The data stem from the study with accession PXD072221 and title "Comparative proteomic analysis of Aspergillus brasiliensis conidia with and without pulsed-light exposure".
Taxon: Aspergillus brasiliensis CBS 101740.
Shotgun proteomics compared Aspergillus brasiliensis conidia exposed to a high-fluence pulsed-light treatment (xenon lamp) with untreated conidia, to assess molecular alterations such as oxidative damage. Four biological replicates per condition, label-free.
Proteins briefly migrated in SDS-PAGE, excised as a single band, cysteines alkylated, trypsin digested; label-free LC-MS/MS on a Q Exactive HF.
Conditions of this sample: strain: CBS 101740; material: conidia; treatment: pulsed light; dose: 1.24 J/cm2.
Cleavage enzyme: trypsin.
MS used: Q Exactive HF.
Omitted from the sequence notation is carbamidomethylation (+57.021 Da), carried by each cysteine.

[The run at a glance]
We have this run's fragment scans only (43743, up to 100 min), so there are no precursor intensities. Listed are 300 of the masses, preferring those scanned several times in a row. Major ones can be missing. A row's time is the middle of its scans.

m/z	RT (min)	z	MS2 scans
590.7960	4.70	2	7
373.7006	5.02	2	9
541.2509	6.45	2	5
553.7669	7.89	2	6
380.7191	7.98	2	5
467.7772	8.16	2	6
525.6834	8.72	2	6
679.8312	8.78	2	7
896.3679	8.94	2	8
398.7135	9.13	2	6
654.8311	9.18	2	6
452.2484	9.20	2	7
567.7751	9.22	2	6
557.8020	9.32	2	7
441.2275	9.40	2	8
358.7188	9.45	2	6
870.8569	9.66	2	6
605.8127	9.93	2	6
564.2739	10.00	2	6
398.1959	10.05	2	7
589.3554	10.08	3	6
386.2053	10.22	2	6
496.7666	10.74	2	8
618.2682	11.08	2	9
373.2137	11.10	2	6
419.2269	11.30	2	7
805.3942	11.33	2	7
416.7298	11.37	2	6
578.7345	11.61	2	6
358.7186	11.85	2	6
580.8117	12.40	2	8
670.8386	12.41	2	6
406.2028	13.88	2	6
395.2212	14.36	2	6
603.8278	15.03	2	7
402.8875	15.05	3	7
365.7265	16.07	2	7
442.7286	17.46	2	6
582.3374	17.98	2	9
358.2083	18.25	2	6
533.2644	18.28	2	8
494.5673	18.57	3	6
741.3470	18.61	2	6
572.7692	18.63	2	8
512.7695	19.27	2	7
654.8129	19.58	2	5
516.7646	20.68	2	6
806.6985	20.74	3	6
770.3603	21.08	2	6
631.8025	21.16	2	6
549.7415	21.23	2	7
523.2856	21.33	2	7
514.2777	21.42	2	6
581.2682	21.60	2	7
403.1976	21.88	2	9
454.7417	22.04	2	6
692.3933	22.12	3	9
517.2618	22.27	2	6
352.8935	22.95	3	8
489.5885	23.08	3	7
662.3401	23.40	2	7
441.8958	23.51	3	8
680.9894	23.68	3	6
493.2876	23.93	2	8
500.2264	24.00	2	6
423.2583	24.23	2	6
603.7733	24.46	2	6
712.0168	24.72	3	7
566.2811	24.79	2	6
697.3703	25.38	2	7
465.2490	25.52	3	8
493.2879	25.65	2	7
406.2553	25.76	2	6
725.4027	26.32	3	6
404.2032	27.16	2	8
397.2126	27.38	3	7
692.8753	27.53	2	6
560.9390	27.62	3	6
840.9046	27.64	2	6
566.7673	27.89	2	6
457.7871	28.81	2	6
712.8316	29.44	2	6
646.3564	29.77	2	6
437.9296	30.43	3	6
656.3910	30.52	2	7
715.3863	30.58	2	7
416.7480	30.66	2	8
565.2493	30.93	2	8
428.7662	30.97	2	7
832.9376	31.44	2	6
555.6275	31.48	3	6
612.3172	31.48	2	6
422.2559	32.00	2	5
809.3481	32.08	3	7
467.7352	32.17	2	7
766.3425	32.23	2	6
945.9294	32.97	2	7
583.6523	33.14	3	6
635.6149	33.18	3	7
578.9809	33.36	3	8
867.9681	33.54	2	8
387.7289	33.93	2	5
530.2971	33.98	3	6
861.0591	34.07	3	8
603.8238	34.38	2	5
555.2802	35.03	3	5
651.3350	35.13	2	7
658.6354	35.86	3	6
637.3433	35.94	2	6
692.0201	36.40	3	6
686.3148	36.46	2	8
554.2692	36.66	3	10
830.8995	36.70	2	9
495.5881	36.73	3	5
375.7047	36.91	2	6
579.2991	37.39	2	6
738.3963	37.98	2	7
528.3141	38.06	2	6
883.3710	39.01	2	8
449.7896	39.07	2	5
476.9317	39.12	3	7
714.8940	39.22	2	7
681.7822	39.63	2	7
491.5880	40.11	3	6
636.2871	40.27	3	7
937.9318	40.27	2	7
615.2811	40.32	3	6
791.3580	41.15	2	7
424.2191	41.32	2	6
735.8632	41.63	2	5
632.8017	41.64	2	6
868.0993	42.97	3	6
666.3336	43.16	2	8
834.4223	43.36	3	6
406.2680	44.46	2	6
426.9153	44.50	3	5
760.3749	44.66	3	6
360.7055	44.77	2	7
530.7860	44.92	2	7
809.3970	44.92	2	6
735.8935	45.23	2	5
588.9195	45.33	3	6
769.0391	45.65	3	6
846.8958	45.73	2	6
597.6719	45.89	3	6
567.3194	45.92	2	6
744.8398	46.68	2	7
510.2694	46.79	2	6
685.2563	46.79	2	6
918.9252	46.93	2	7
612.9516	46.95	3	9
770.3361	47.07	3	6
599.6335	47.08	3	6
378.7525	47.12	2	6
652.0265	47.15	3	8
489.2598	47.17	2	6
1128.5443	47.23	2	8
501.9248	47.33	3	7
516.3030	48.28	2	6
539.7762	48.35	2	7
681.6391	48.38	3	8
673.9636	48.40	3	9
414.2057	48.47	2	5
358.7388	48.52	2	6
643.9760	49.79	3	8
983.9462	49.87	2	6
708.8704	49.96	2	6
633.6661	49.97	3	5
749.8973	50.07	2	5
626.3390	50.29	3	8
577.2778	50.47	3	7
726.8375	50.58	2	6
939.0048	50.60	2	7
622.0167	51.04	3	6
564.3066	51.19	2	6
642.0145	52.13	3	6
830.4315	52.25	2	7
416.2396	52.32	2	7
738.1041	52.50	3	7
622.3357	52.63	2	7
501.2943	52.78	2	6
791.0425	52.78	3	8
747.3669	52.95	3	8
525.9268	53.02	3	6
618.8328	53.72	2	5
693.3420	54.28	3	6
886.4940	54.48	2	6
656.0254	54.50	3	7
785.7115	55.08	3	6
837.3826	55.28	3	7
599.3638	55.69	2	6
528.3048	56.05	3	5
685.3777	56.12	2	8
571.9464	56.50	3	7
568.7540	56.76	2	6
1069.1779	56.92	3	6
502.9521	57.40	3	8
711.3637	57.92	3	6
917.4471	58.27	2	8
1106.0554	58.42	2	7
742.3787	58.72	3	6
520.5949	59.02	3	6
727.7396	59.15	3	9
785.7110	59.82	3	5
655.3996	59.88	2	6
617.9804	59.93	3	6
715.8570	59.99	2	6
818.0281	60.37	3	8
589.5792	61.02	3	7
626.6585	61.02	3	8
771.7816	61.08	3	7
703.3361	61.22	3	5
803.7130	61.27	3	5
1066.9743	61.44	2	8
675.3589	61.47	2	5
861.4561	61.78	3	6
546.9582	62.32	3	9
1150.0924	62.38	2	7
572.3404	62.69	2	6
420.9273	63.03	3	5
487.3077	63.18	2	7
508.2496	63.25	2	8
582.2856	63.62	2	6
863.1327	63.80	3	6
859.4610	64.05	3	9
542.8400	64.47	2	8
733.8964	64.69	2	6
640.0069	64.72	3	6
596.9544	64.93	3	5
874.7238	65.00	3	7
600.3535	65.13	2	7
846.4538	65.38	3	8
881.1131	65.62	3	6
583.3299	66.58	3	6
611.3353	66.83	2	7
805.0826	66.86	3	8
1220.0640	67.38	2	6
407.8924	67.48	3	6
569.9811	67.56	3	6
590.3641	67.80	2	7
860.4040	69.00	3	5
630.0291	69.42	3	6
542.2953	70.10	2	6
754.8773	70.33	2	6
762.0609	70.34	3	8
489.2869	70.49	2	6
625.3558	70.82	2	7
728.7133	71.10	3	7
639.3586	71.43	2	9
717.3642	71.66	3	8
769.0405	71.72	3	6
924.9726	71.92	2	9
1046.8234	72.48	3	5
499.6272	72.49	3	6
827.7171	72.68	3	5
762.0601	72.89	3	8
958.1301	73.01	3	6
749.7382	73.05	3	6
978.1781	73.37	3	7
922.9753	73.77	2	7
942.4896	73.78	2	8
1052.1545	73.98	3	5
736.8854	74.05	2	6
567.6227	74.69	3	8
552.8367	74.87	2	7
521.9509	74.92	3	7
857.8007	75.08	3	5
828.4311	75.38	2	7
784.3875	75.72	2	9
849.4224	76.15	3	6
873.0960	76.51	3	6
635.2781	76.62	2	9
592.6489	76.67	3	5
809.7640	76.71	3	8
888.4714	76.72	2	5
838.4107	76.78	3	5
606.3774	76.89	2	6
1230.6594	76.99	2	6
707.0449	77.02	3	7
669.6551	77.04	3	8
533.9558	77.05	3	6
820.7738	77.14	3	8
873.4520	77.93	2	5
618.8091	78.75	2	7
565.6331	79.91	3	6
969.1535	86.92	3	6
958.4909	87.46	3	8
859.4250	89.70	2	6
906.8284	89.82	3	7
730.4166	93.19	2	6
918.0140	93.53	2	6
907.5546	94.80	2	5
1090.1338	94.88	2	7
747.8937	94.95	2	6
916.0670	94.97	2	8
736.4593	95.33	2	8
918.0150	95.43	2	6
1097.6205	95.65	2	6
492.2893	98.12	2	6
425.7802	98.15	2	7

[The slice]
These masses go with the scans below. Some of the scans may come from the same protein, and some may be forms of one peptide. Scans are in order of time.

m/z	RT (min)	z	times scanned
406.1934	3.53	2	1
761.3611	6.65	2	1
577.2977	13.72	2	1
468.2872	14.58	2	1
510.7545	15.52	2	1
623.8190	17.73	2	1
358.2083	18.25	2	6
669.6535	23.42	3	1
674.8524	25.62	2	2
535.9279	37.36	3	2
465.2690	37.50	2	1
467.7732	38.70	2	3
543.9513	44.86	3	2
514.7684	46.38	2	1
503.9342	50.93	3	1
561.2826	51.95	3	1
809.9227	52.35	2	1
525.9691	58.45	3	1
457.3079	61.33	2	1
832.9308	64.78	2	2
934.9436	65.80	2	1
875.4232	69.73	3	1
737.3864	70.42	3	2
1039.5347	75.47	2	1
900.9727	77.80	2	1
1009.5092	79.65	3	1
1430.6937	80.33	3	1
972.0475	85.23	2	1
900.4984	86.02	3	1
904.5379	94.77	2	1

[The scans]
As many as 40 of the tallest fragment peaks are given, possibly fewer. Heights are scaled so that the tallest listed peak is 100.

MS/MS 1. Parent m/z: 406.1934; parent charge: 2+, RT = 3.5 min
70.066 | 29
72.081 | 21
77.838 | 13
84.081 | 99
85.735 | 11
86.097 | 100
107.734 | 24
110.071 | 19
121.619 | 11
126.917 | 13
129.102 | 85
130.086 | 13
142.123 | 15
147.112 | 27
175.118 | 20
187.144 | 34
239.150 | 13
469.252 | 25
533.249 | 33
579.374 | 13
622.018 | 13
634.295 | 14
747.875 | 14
Peptide: no peptide assigned

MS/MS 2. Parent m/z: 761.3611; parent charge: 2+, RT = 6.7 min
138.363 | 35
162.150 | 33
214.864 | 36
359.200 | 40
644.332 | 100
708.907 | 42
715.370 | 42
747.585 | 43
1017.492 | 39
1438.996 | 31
Peptide: ATSSGTSSQAPSTPSR
Match confidence: 0.90
Other contenders: none
Protein: UV excision repair protein RAD23 (ASPBRDRAFT_209944, A0A1L9UAL6)
Fragment annotation: y3 359.200 | y6 644.332 | y7 715.370 | y10 1017.492

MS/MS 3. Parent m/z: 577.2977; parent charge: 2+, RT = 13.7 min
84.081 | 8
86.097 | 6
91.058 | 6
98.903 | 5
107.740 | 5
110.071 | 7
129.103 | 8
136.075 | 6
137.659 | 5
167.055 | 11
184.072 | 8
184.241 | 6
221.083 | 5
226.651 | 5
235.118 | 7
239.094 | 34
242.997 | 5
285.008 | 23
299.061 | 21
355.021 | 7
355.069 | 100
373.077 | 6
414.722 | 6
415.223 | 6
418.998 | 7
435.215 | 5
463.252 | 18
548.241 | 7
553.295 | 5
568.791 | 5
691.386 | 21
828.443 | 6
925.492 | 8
Peptide: NNPHFQQLR
Match confidence: 0.90
Other contenders: none
Protein: UV excision repair protein RAD23 (ASPBRDRAFT_209944, A0A1L9UAL6)
Fragment annotation: Imm-L/I 86.097 | Imm-H 110.071 | y6^2 414.722 | y6^2+i 415.223 | y7^2 463.252 | y5 691.386 | y6 828.443 | y7 925.492

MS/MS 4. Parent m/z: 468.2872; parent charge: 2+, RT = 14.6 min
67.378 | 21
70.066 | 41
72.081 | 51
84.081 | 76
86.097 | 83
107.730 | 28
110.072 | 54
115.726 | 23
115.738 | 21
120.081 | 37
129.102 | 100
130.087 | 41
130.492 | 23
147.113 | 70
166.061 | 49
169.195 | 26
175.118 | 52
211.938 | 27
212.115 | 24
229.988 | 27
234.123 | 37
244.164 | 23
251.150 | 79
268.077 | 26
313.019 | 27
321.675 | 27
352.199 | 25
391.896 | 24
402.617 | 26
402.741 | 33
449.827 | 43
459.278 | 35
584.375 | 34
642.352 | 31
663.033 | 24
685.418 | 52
Peptide: LHTPVAAVK
Match confidence: 0.95
Other contenders: none
Protein: Eukaryotic translation initiation factor 5B (ASPBRDRAFT_193814, A0A1L9UTS9)
Fragment annotation: Imm-P 70.066 | Imm-V 72.081 | Imm-K-NH3 84.081 | Imm-L/I 86.097 | Imm-H 110.072 | y1-H2O 129.102 | y1-NH3 130.087 | y1 147.113 | y5^2 244.164 | b2 251.150 | b3 352.199 | y8-H2O^2 402.741 | precursor-H2O^2 459.278 | y6 584.375 | y7 685.418

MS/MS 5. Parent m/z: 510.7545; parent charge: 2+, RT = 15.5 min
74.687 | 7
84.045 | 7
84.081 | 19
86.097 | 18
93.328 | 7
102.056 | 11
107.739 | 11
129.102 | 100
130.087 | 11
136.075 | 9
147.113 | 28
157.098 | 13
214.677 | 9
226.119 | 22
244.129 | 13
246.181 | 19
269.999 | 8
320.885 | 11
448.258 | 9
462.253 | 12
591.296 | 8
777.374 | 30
Peptide: DKWESEVK
Match confidence: 0.99
Other contenders: none
Protein: linoleate 8R-lipoxygenase (ASPBRDRAFT_127895, A0A1L9UH05)
Fragment annotation: Imm-E-H2O 84.045 | Imm-K-NH3 84.081 | Imm-E 102.056 | y1-H2O 129.102 | y1-NH3 130.087 | y1 147.113 | b2-H2O 226.119 | b2 244.129 | y2 246.181 | y4 462.253 | y5 591.296 | y6 777.374

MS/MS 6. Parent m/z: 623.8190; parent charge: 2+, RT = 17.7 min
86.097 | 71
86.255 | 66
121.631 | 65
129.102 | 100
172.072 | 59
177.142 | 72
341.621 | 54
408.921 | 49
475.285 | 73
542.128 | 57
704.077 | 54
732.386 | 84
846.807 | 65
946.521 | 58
Peptide: NGETIEQSQIK
Match confidence: 0.90
Other contenders: none
Protein: Cullin-1 (ASPBRDRAFT_194556, A0A1L9UPP8)
Fragment annotation: Imm-L/I 86.097 | y1-H2O 129.102 | b2 172.072 | y4 475.285 | y6 732.386 | y8 946.521

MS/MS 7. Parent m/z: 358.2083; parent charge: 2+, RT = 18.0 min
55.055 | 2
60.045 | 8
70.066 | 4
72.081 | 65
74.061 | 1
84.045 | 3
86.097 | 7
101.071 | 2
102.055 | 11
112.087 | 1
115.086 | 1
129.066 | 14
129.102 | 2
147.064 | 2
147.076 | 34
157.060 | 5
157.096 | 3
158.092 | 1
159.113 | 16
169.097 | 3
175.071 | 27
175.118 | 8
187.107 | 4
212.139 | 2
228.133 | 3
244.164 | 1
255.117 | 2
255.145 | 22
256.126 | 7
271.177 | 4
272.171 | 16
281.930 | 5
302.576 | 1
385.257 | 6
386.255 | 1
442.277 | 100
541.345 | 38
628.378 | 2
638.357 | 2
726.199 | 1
Peptide: SSVGLPR
Match confidence: 0.99
Other contenders: none
Protein: linoleate 8R-lipoxygenase (ASPBRDRAFT_127895, A0A1L9UH05)
Fragment annotation: a1 60.045 | Imm-P 70.066 | Imm-V 72.081 | Imm-L/I 86.097 | Imm-R-NH3 112.087 | internal-VG-CO 129.102 | a2 147.076 | b2-H2O 157.060 | internal-VG 157.096 | y1-NH3 158.092 | internal-SV-CO 159.113 | internal-SV-H2O 169.097 | b2 175.071 | y1 175.118 | internal-SV 187.107 | y2-NH3 255.145 | b3-H2O 256.126 | y5^2 271.177 | y2 272.171 | y3 385.257 | y4 442.277 | y5 541.345 | y6 628.378

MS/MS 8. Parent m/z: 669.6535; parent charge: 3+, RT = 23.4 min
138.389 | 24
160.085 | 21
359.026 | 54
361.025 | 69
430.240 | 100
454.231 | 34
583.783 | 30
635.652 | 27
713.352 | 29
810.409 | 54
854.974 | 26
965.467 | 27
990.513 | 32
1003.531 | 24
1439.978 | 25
Peptide: GTHVVSCSVDGPPPADPSAR picked at isotope +1
Match confidence: 0.60
Other contenders: none
Protein: Sm protein B (ASPBRDRAFT_44216, A0A1L9UHW6), if the peptide is right
Fragment annotation: y4 430.240 | y9^2 454.231 | y7 713.352 | y8 810.409

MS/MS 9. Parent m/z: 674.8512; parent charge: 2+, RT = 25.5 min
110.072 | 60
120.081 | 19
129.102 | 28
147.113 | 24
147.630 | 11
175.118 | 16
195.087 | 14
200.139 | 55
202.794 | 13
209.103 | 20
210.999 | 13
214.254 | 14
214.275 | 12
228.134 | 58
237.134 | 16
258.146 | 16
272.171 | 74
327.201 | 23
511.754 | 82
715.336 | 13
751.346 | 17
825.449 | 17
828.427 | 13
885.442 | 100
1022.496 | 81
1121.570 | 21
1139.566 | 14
Peptide: NLVHGLEANEPR
Match confidence: 0.99
Other contenders: none
Protein: fumarate hydratase (ASPBRDRAFT_129876, A0A1L9UEA4)
Fragment annotation: Imm-H 110.072 | y1 175.118 | internal-HG 195.087 | a2 200.139 | b2 228.134 | internal-VH 237.134 | y2 272.171 | b3 327.201 | y9^2 511.754 | y6 715.336 | y7 828.427 | y8 885.442 | y9 1022.496 | y10 1121.570

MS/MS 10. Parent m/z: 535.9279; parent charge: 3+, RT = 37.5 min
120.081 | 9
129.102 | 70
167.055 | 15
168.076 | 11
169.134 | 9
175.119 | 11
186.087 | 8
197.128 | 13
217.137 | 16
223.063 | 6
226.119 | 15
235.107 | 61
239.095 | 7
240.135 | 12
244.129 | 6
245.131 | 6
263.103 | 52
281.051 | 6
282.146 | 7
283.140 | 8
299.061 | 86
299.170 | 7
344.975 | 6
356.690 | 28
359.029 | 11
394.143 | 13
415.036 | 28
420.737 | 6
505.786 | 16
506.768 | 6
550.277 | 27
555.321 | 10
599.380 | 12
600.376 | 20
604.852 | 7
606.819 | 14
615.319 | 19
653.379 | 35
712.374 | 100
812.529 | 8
Peptide: DFMLSGDKPPNAASR
Match confidence: 0.99
Other contenders: none
Protein: linoleate 8R-lipoxygenase (ASPBRDRAFT_127895, A0A1L9UH05)
Fragment annotation: Imm-F 120.081 | y1 175.119 | internal-NA 186.087 | internal-ML-CO 217.137 | a2 235.107 | internal-DK 244.129 | internal-ML 245.131 | b2 263.103 | internal-PNA 283.140 | y7^2 356.690 | b3 394.143 | y8^2 420.737 | y11^2 550.277 | y12^2 606.819 | y6 615.319 | y7 712.374

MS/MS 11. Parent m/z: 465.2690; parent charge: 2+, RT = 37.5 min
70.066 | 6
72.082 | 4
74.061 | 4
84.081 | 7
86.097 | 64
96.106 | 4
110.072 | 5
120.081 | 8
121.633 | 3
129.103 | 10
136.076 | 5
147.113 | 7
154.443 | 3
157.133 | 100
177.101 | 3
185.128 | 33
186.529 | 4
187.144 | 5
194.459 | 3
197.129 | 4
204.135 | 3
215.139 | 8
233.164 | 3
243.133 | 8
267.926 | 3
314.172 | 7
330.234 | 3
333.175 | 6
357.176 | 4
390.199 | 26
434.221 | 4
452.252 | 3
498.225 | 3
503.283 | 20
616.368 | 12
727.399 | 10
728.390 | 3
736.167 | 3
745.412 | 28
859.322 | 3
Peptide: AIEILGGEK
Match confidence: 0.99
Other contenders: none
Protein: fumarate hydratase (ASPBRDRAFT_129876, A0A1L9UEA4)
Fragment annotation: Imm-K-NH3 84.081 | Imm-L/I 86.097 | y1-H2O 129.103 | y1 147.113 | a2 157.133 | b2 185.128 | internal-IE-CO 215.139 | internal-IE 243.133 | b3 314.172 | y3 333.175 | internal-LGGE 357.176 | y4 390.199 | y5 503.283 | y6 616.368 | y7-H2O 727.399 | y7-NH3 728.390 | y7 745.412

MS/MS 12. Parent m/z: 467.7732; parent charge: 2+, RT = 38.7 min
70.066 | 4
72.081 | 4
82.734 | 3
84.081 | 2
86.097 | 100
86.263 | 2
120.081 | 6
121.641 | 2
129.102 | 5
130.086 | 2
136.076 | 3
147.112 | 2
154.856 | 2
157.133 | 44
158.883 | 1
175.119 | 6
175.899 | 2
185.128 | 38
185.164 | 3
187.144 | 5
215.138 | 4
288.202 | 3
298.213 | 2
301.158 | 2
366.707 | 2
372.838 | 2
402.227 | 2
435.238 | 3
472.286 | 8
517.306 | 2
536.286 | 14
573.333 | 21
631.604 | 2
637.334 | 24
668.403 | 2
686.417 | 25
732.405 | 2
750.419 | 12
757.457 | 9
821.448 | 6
Peptide: LALTTM[Oxidation]LR
Match confidence: 0.99
Other contenders: none
Protein: linoleate 8R-lipoxygenase (ASPBRDRAFT_127895, A0A1L9UH05)
Fragment annotation: Imm-L/I 86.097 | a2 157.133 | y1 175.119 | b2 185.128 | internal-LT-CO 187.144 | internal-LT 215.138 | y2 288.202 | b3 298.213 | y6-H2O^2 366.707 | y7-H2O^2 402.227 | y3 435.238 | y4-CH4SO 472.286 | y4 536.286 | y5-CH4SO 573.333 | y5 637.334 | y6-CH4SO 686.417 | y6-H2O 732.405 | y6 750.419 | y7-CH4SO 757.457 | y7 821.448

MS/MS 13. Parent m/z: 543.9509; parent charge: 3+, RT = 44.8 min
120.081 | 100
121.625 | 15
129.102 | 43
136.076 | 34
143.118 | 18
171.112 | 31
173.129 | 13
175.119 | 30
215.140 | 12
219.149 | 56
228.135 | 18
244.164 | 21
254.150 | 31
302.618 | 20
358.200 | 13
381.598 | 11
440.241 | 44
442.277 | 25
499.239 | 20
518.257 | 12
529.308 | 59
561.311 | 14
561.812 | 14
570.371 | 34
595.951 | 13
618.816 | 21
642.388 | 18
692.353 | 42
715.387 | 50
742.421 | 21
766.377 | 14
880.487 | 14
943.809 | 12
Peptide: VFFDIEHGDKPLGR
Match confidence: 0.99
Other contenders: none
Protein: Peptidyl-prolyl cis-trans isomerase (ASPBRDRAFT_44225, A0A1L9UI09)
Fragment annotation: Imm-F 120.081 | internal-LG-CO 143.118 | internal-LG 171.112 | y1 175.119 | a2 219.149 | y8^2 440.241 | y4 442.277 | y10^2 561.311 | y10^2+i 561.812 | y5 570.371 | y11^2 618.816 | y12^2 692.353 | y7 742.421

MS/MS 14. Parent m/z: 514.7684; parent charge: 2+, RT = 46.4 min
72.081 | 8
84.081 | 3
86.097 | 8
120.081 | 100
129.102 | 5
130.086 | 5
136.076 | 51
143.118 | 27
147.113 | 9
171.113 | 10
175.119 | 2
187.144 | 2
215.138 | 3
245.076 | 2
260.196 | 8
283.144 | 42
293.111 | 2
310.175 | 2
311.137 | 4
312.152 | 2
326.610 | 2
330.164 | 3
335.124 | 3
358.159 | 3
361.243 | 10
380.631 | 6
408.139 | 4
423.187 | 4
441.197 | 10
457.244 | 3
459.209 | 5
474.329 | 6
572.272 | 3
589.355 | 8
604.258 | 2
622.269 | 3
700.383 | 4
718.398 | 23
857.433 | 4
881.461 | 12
Peptide: FYEDITIK
Match confidence: 0.99
Other contenders: none
Protein: linoleate 8R-lipoxygenase (ASPBRDRAFT_127895, A0A1L9UH05)
Fragment annotation: Imm-K-NH3 84.081 | Imm-L/I 86.097 | Imm-F 120.081 | y1-H2O 129.102 | y1-NH3 130.086 | Imm-Y 136.076 | y1 147.113 | internal-IT-CO 187.144 | internal-IT 215.138 | internal-ED 245.076 | y2 260.196 | a2 283.144 | internal-YE 293.111 | b2 311.137 | internal-DIT 330.164 | internal-EDI 358.159 | y3 361.243 | internal-YED 408.139 | internal-EDIT 459.209 | y4 474.329 | y5 589.355 | y6-H2O 700.383 | y6 718.398 | y7 881.461

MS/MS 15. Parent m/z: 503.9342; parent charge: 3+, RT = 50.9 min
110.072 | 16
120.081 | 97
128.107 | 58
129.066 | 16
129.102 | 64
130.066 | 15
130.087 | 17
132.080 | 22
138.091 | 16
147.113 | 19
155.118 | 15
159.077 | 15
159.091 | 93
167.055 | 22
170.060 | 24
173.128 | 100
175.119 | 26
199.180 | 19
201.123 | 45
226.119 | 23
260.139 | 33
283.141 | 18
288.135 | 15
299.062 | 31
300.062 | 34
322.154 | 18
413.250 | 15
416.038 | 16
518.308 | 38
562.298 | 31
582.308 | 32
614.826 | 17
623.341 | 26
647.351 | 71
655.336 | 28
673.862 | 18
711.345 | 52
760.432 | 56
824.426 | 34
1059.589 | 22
Peptide: VTWGNKIEFLM[Oxidation]R
Match confidence: 0.99
Other contenders: none
Protein: linoleate 8R-lipoxygenase (ASPBRDRAFT_127895, A0A1L9UH05)
Fragment annotation: Imm-F 120.081 | Imm-W 159.091 | a2 173.128 | y1 175.119 | b2 201.123 | internal-TW-CO 260.139 | y4-NH3^2 283.141 | internal-TW 288.135 | y2 322.154 | internal-GNKI 413.250 | y4-CH4SO 518.308 | y9^2 562.298 | y4 582.308 | y10-CH4SO^2 623.341 | y5-CH4SO 647.351 | y10^2 655.336 | y5 711.345 | y6-CH4SO 760.432 | y6 824.426 | y9-CH4SO 1059.589

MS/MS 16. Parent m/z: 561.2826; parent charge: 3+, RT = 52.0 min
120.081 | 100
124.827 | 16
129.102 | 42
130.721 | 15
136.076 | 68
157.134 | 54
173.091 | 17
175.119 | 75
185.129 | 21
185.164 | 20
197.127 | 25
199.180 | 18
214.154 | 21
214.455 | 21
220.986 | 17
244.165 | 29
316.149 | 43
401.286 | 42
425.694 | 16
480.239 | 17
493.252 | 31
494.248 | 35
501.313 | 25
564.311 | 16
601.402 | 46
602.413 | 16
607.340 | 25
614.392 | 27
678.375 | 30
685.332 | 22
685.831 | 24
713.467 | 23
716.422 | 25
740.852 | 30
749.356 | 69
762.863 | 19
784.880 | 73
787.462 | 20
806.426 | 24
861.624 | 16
Peptide: LAQENTSEADSLLLR with a sodium ion in place of a proton (+21.982 Da); the site is not settled
Match confidence: 0.90
Other contenders: none
Protein: linoleate 8R-lipoxygenase (ASPBRDRAFT_127895, A0A1L9UH05)
Fragment annotation: a2 157.134 | y1 175.119 | b2 185.129 | internal-DSL 316.149 | y3 401.286 | y5 601.402 | y12^2 685.332 | y12^2+i 685.831 | y6 716.422 | y13-NH3^2 740.852 | y13^2 749.356 | y14^2 784.880 | y7 787.462

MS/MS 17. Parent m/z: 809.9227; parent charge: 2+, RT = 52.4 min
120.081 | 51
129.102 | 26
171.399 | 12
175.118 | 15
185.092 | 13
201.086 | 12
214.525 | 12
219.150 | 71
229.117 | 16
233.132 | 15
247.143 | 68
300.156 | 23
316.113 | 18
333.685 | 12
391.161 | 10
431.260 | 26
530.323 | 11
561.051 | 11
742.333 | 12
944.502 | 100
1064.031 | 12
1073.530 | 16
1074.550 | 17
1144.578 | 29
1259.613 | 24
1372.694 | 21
Peptide: FVIDAEPSETVGQVK
Match confidence: 0.99
Other contenders: none
Protein: UV excision repair protein RAD23 (ASPBRDRAFT_209944, A0A1L9UAL6)
Fragment annotation: Imm-F 120.081 | y1-H2O 129.102 | internal-PS 185.092 | internal-AE 201.086 | a2 219.150 | internal-ID 229.117 | b2 247.143 | internal-IDA 300.156 | internal-DAE 316.113 | y4 431.260 | y5 530.323 | y9 944.502 | y10 1073.530 | y11 1144.578 | y12 1259.613 | y13 1372.694

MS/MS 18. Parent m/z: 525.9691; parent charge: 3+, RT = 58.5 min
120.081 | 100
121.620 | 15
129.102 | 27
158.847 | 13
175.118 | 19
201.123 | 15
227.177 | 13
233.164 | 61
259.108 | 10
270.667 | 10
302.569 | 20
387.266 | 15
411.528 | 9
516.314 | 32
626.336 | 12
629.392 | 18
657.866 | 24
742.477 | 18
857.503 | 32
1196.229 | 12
Peptide: FISNQKDLLEVLR picked at isotope +1
Match confidence: 0.99
Other contenders: none
Protein: Protein YOP1 (ASPBRDRAFT_195874, A0A1L9UJH0)
Fragment annotation: Imm-F 120.081 | y1 175.118 | internal-IS 201.123 | a2 233.164 | y3 387.266 | y4 516.314 | y5 629.392 | y11^2 657.866 | y6 742.477 | y7 857.503

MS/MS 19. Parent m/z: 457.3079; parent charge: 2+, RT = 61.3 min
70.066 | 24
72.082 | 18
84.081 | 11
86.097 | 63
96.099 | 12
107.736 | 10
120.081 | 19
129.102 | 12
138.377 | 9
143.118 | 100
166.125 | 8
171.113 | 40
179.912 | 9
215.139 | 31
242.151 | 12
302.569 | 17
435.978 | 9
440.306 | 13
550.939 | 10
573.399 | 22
Peptide: GLAVLTVLK
Match confidence: 0.90
Other contenders: none
Protein: SH3 domain-containing protein (ASPBRDRAFT_113005, A0A1L9V184)
Fragment annotation: Imm-V 72.082 | Imm-K-NH3 84.081 | Imm-L/I 86.097 | y1-H2O 129.102 | a2 143.118 | b2 171.113 | internal-LT 215.139 | b3 242.151 | y5 573.399

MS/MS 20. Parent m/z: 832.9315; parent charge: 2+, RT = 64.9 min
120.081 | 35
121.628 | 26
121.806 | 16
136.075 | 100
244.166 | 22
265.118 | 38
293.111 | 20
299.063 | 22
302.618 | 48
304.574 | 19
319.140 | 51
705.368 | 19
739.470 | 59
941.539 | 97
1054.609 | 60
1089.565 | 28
Peptide: YENGFISDPVVLSPK
Match confidence: 0.90
Other contenders: none
Protein: Inosine-5'-monophosphate dehydrogenase (ASPBRDRAFT_42584, A0A1L9UMC6)
Fragment annotation: Imm-F 120.081 | Imm-Y 136.075 | y2 244.166 | a2 265.118 | b2 293.111 | internal-NGF 319.140 | y7 739.470 | y9 941.539 | y10 1054.609

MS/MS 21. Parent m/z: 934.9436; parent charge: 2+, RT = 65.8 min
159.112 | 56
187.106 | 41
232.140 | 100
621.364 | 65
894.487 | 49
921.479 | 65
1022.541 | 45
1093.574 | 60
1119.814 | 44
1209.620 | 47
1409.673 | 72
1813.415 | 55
Peptide: SVSADNSDAQSWYLLGR
Match confidence: 0.90
Other contenders: none
Protein: Uncharacterized protein (ASPBRDRAFT_51995, A0A1L9UXH1)
Fragment annotation: a2 159.112 | b2 187.106 | y2 232.140 | y5 621.364 | y7 894.487 | y8 1022.541 | y9 1093.574 | y12 1409.673

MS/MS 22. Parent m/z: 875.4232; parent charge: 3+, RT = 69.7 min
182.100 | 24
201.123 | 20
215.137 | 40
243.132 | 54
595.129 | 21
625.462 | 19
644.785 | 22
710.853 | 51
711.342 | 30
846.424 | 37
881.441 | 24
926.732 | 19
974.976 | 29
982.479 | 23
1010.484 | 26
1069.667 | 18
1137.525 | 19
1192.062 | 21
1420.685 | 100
Peptide: IETDAFGEIEVPADKYWGAQTQR
Match confidence: 0.60
Other contenders: none
Protein: fumarate hydratase (ASPBRDRAFT_129876, A0A1L9UEA4), if the peptide is right
Fragment annotation: a2 215.137 | b2 243.132 | y12^2 710.853 | y7 846.424 | y15^2 881.441 | y12 1420.685

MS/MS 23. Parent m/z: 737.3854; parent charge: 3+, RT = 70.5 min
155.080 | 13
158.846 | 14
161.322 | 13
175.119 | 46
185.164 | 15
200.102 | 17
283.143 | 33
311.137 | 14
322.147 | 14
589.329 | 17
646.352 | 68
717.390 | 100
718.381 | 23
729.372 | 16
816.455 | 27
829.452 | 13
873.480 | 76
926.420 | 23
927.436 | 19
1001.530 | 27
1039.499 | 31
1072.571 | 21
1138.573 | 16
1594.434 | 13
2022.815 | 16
Peptide: YFSEKDGVLVAQGVAGSVLDR
Match confidence: 0.99
Other contenders: none
Protein: Inosine-5'-monophosphate dehydrogenase (ASPBRDRAFT_42584, A0A1L9UMC6)
Fragment annotation: y1 175.119 | internal-AQ 200.102 | a2 283.143 | b2 311.137 | y5 589.329 | y6 646.352 | y7 717.390 | y8 816.455 | y9 873.480 | b8 926.420 | y10 1001.530 | b9 1039.499 | y11 1072.571 | b10 1138.573

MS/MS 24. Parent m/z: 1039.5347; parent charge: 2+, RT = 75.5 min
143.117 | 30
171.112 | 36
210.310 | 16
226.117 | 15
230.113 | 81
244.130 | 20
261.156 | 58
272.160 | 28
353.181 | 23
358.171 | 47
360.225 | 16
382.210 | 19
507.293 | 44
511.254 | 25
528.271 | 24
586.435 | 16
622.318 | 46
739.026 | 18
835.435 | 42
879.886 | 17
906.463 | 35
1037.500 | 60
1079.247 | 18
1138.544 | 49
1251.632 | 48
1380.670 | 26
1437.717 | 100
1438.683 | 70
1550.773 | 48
Peptide: AVTQQLGELTMANVDFVNK
Match confidence: 0.99
Other contenders: none
Protein: linoleate 8R-lipoxygenase (ASPBRDRAFT_127895, A0A1L9UH05)
Fragment annotation: a2 143.117 | b2 171.112 | internal-TQ 230.113 | y2-NH3 244.130 | y2 261.156 | b3 272.160 | internal-TQQ 358.171 | y3 360.225 | b4-H2O 382.210 | y4 507.293 | b5-NH3 511.254 | b5 528.271 | y5 622.318 | y7 835.435 | y8 906.463 | y9 1037.500 | y10 1138.544 | y11 1251.632 | y12 1380.670 | y13 1437.717 | y14 1550.773

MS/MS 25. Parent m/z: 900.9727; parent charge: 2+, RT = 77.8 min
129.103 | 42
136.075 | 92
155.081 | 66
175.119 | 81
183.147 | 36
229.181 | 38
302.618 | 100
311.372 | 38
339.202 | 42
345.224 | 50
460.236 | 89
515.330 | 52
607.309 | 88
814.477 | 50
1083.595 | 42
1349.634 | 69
Peptide: GPLAIAAAETDAIFPSEK
Match confidence: 0.90
Other contenders: none
Protein: Dienelactone hydrolase domain-containing protein (ASPBRDRAFT_26792, A0A1L9UXA9)
Fragment annotation: y1-H2O 129.103 | b2 155.081 | b4 339.202 | y4 460.236 | y5 607.309 | y13 1349.634

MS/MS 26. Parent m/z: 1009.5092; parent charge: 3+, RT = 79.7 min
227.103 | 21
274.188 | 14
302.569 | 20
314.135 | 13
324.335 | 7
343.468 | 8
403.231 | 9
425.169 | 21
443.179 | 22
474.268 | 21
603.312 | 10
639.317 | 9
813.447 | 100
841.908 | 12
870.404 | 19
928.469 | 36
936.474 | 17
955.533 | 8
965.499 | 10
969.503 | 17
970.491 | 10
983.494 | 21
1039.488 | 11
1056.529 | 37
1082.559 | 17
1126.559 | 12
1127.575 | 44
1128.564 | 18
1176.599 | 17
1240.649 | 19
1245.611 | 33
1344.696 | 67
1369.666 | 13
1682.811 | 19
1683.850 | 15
Peptide: EVSFNVHGIVYVPESELAQDPLEAEVR
Match confidence: 0.99
Other contenders: none
Protein: GOLD domain-containing protein (ASPBRDRAFT_41550, A0A1L9UQI3)
Fragment annotation: internal-PE 227.103 | y2 274.188 | internal-PES 314.135 | y3 403.231 | internal-PESE 443.179 | y4 474.268 | y5 603.312 | y7 813.447 | y15^2 841.908 | b8 870.404 | y8 928.469 | b9-H2O 965.499 | b9 983.494 | y9-NH3 1039.488 | y9 1056.529 | b10 1082.559 | y10 1127.575 | y11 1240.649 | b11 1245.611 | b12 1344.696 | y15 1682.811

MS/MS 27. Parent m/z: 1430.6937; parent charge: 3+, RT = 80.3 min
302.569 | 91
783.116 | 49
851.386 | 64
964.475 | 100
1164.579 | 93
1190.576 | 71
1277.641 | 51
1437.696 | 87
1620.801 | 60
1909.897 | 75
Peptide: LSVAQDYSWGRPSYTPTPQFINSNAACISILNDQEAFK picked at isotope +1
Match confidence: 0.60
Other contenders: none
Protein: linoleate 8R-lipoxygenase (ASPBRDRAFT_127895, A0A1L9UH05), if the peptide is right
Fragment annotation: y7 851.386 | y8 964.475 | y10 1164.579 | y21^2 1190.576 | y12 1437.696 | b17 1909.897

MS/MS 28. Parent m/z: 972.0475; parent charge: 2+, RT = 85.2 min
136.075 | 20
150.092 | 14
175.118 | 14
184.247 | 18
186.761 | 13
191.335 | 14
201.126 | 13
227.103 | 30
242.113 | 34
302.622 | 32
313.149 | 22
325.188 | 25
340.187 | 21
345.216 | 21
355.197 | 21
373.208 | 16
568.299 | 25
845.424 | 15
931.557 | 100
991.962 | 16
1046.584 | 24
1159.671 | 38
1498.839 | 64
Peptide: ATSLAPEILDPNLSIFLK picked at isotope +1
Match confidence: 0.90
Other contenders: none
Protein: Cullin-1 (ASPBRDRAFT_194556, A0A1L9UPP8)
Fragment annotation: internal-PE 227.103 | b3-H2O 242.113 | internal-PNL 325.188 | internal-PEI 340.187 | b4-H2O 355.197 | b4 373.208 | internal-PEILD 568.299 | y8 931.557 | y9 1046.584 | y10 1159.671 | y13 1498.839

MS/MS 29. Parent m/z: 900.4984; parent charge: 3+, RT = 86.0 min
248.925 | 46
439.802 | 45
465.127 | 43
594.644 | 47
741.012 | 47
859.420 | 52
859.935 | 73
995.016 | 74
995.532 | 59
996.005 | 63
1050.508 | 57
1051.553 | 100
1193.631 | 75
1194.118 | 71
Peptide: TPLNGILGTIPFILDTQLDTDQRR picked at isotope +2
Match confidence: 0.55
Other contenders: none
Protein: histidine kinase (ASPBRDRAFT_118135, A0A1L9UW85), if the peptide is right
Fragment annotation: y17^2 995.016 | y18^2 1051.553 | y21^2 1193.631

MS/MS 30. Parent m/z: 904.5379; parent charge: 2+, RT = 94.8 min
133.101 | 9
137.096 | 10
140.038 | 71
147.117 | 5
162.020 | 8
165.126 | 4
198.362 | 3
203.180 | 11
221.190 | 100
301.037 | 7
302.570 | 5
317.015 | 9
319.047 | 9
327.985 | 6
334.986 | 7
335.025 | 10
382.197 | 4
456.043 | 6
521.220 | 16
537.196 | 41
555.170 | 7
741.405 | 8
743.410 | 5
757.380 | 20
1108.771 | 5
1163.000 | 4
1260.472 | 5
Peptide: not identified

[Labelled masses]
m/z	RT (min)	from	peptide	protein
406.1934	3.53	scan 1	not assigned	-
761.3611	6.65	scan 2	ATSSGTSSQAPSTPSR	UV excision repair protein RAD23 (A0A1L9UAL6)
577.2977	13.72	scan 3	NNPHFQQLR	UV excision repair protein RAD23 (A0A1L9UAL6)
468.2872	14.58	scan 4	LHTPVAAVK	Eukaryotic translation initiation factor 5B (A0A1L9UTS9)
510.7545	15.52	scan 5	DKWESEVK	linoleate 8R-lipoxygenase (A0A1L9UH05)
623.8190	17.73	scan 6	NGETIEQSQIK	Cullin-1 (A0A1L9UPP8)
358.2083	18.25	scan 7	SSVGLPR	linoleate 8R-lipoxygenase (A0A1L9UH05)
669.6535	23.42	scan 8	GTHVVSCSVDGPPPADPSAR picked at isotope +1 (uncertain)	Sm protein B (A0A1L9UHW6), if the peptide is right
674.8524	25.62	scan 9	NLVHGLEANEPR	fumarate hydratase (A0A1L9UEA4)
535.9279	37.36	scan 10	DFMLSGDKPPNAASR	linoleate 8R-lipoxygenase (A0A1L9UH05)
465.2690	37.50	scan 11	AIEILGGEK	fumarate hydratase (A0A1L9UEA4)
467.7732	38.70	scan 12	LALTTM[Oxidation]LR	linoleate 8R-lipoxygenase (A0A1L9UH05)
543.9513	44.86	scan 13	VFFDIEHGDKPLGR	Peptidyl-prolyl cis-trans isomerase (A0A1L9UI09)
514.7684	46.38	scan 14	FYEDITIK	linoleate 8R-lipoxygenase (A0A1L9UH05)
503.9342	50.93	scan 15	VTWGNKIEFLM[Oxidation]R	linoleate 8R-lipoxygenase (A0A1L9UH05)
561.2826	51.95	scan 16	LAQENTSEADSLLLR + a sodium ion in place of a proton (+21.982 Da) (site open)	linoleate 8R-lipoxygenase (A0A1L9UH05)
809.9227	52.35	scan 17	FVIDAEPSETVGQVK	UV excision repair protein RAD23 (A0A1L9UAL6)
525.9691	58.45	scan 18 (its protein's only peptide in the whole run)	FISNQKDLLEVLR picked at isotope +1	Protein YOP1 (A0A1L9UJH0) (rests on one peptide)
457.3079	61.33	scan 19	GLAVLTVLK	SH3 domain-containing protein (A0A1L9V184)
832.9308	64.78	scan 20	YENGFISDPVVLSPK	Inosine-5'-monophosphate dehydrogenase (A0A1L9UMC6)
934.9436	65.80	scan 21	SVSADNSDAQSWYLLGR	Uncharacterized protein (A0A1L9UXH1)
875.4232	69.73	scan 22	IETDAFGEIEVPADKYWGAQTQR (uncertain)	fumarate hydratase (A0A1L9UEA4), if the peptide is right
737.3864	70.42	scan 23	YFSEKDGVLVAQGVAGSVLDR	Inosine-5'-monophosphate dehydrogenase (A0A1L9UMC6)
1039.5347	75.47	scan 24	AVTQQLGELTMANVDFVNK	linoleate 8R-lipoxygenase (A0A1L9UH05)
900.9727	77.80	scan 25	GPLAIAAAETDAIFPSEK	Dienelactone hydrolase domain-containing protein (A0A1L9UXA9)
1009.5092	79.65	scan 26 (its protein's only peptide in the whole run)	EVSFNVHGIVYVPESELAQDPLEAEVR	GOLD domain-containing protein (A0A1L9UQI3) (rests on one peptide)
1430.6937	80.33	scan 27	LSVAQDYSWGRPSYTPTPQFINSNAACISILNDQEAFK picked at isotope +1 (uncertain)	linoleate 8R-lipoxygenase (A0A1L9UH05), if the peptide is right
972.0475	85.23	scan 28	ATSLAPEILDPNLSIFLK picked at isotope +1	Cullin-1 (A0A1L9UPP8)
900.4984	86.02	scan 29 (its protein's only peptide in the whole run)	TPLNGILGTIPFILDTQLDTDQRR picked at isotope +2 (uncertain)	histidine kinase (A0A1L9UW85), if the peptide is right (rests on one peptide)
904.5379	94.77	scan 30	not assigned	-

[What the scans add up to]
- Scans 2, 3 and 17: 3 peptides of UV excision repair protein RAD23 (ASPBRDRAFT_209944, A0A1L9UAL6). These scans cover residues 13-27, 76-91 and 254-262 of its 369 residues.
- Scans 5, 7, 10, 12, 14, 15, 16 and 24: 8 peptides of linoleate 8R-lipoxygenase (ASPBRDRAFT_127895, A0A1L9UH05). These scans cover residues 675-686, 695-709, 719-726, 728-735, 817-835, 915-929, 939-945 and 1015-1022 of its 1081 residues. Scan 27 may belong here too.
- Scans 6 and 28: 2 peptides of Cullin-1 (ASPBRDRAFT_194556, A0A1L9UPP8). These scans cover residues 181-191 and 623-640 of its 764 residues.
- Scans 9 and 11: 2 peptides of fumarate hydratase (ASPBRDRAFT_129876, A0A1L9UEA4). These scans cover residues 195-203 and 467-478 of its 547 residues. Scan 22 may belong here too.
- Scans 20 and 23: 2 peptides of Inosine-5'-monophosphate dehydrogenase (ASPBRDRAFT_42584, A0A1L9UMC6). These scans cover residues 41-55 and 371-391 of its 456 residues.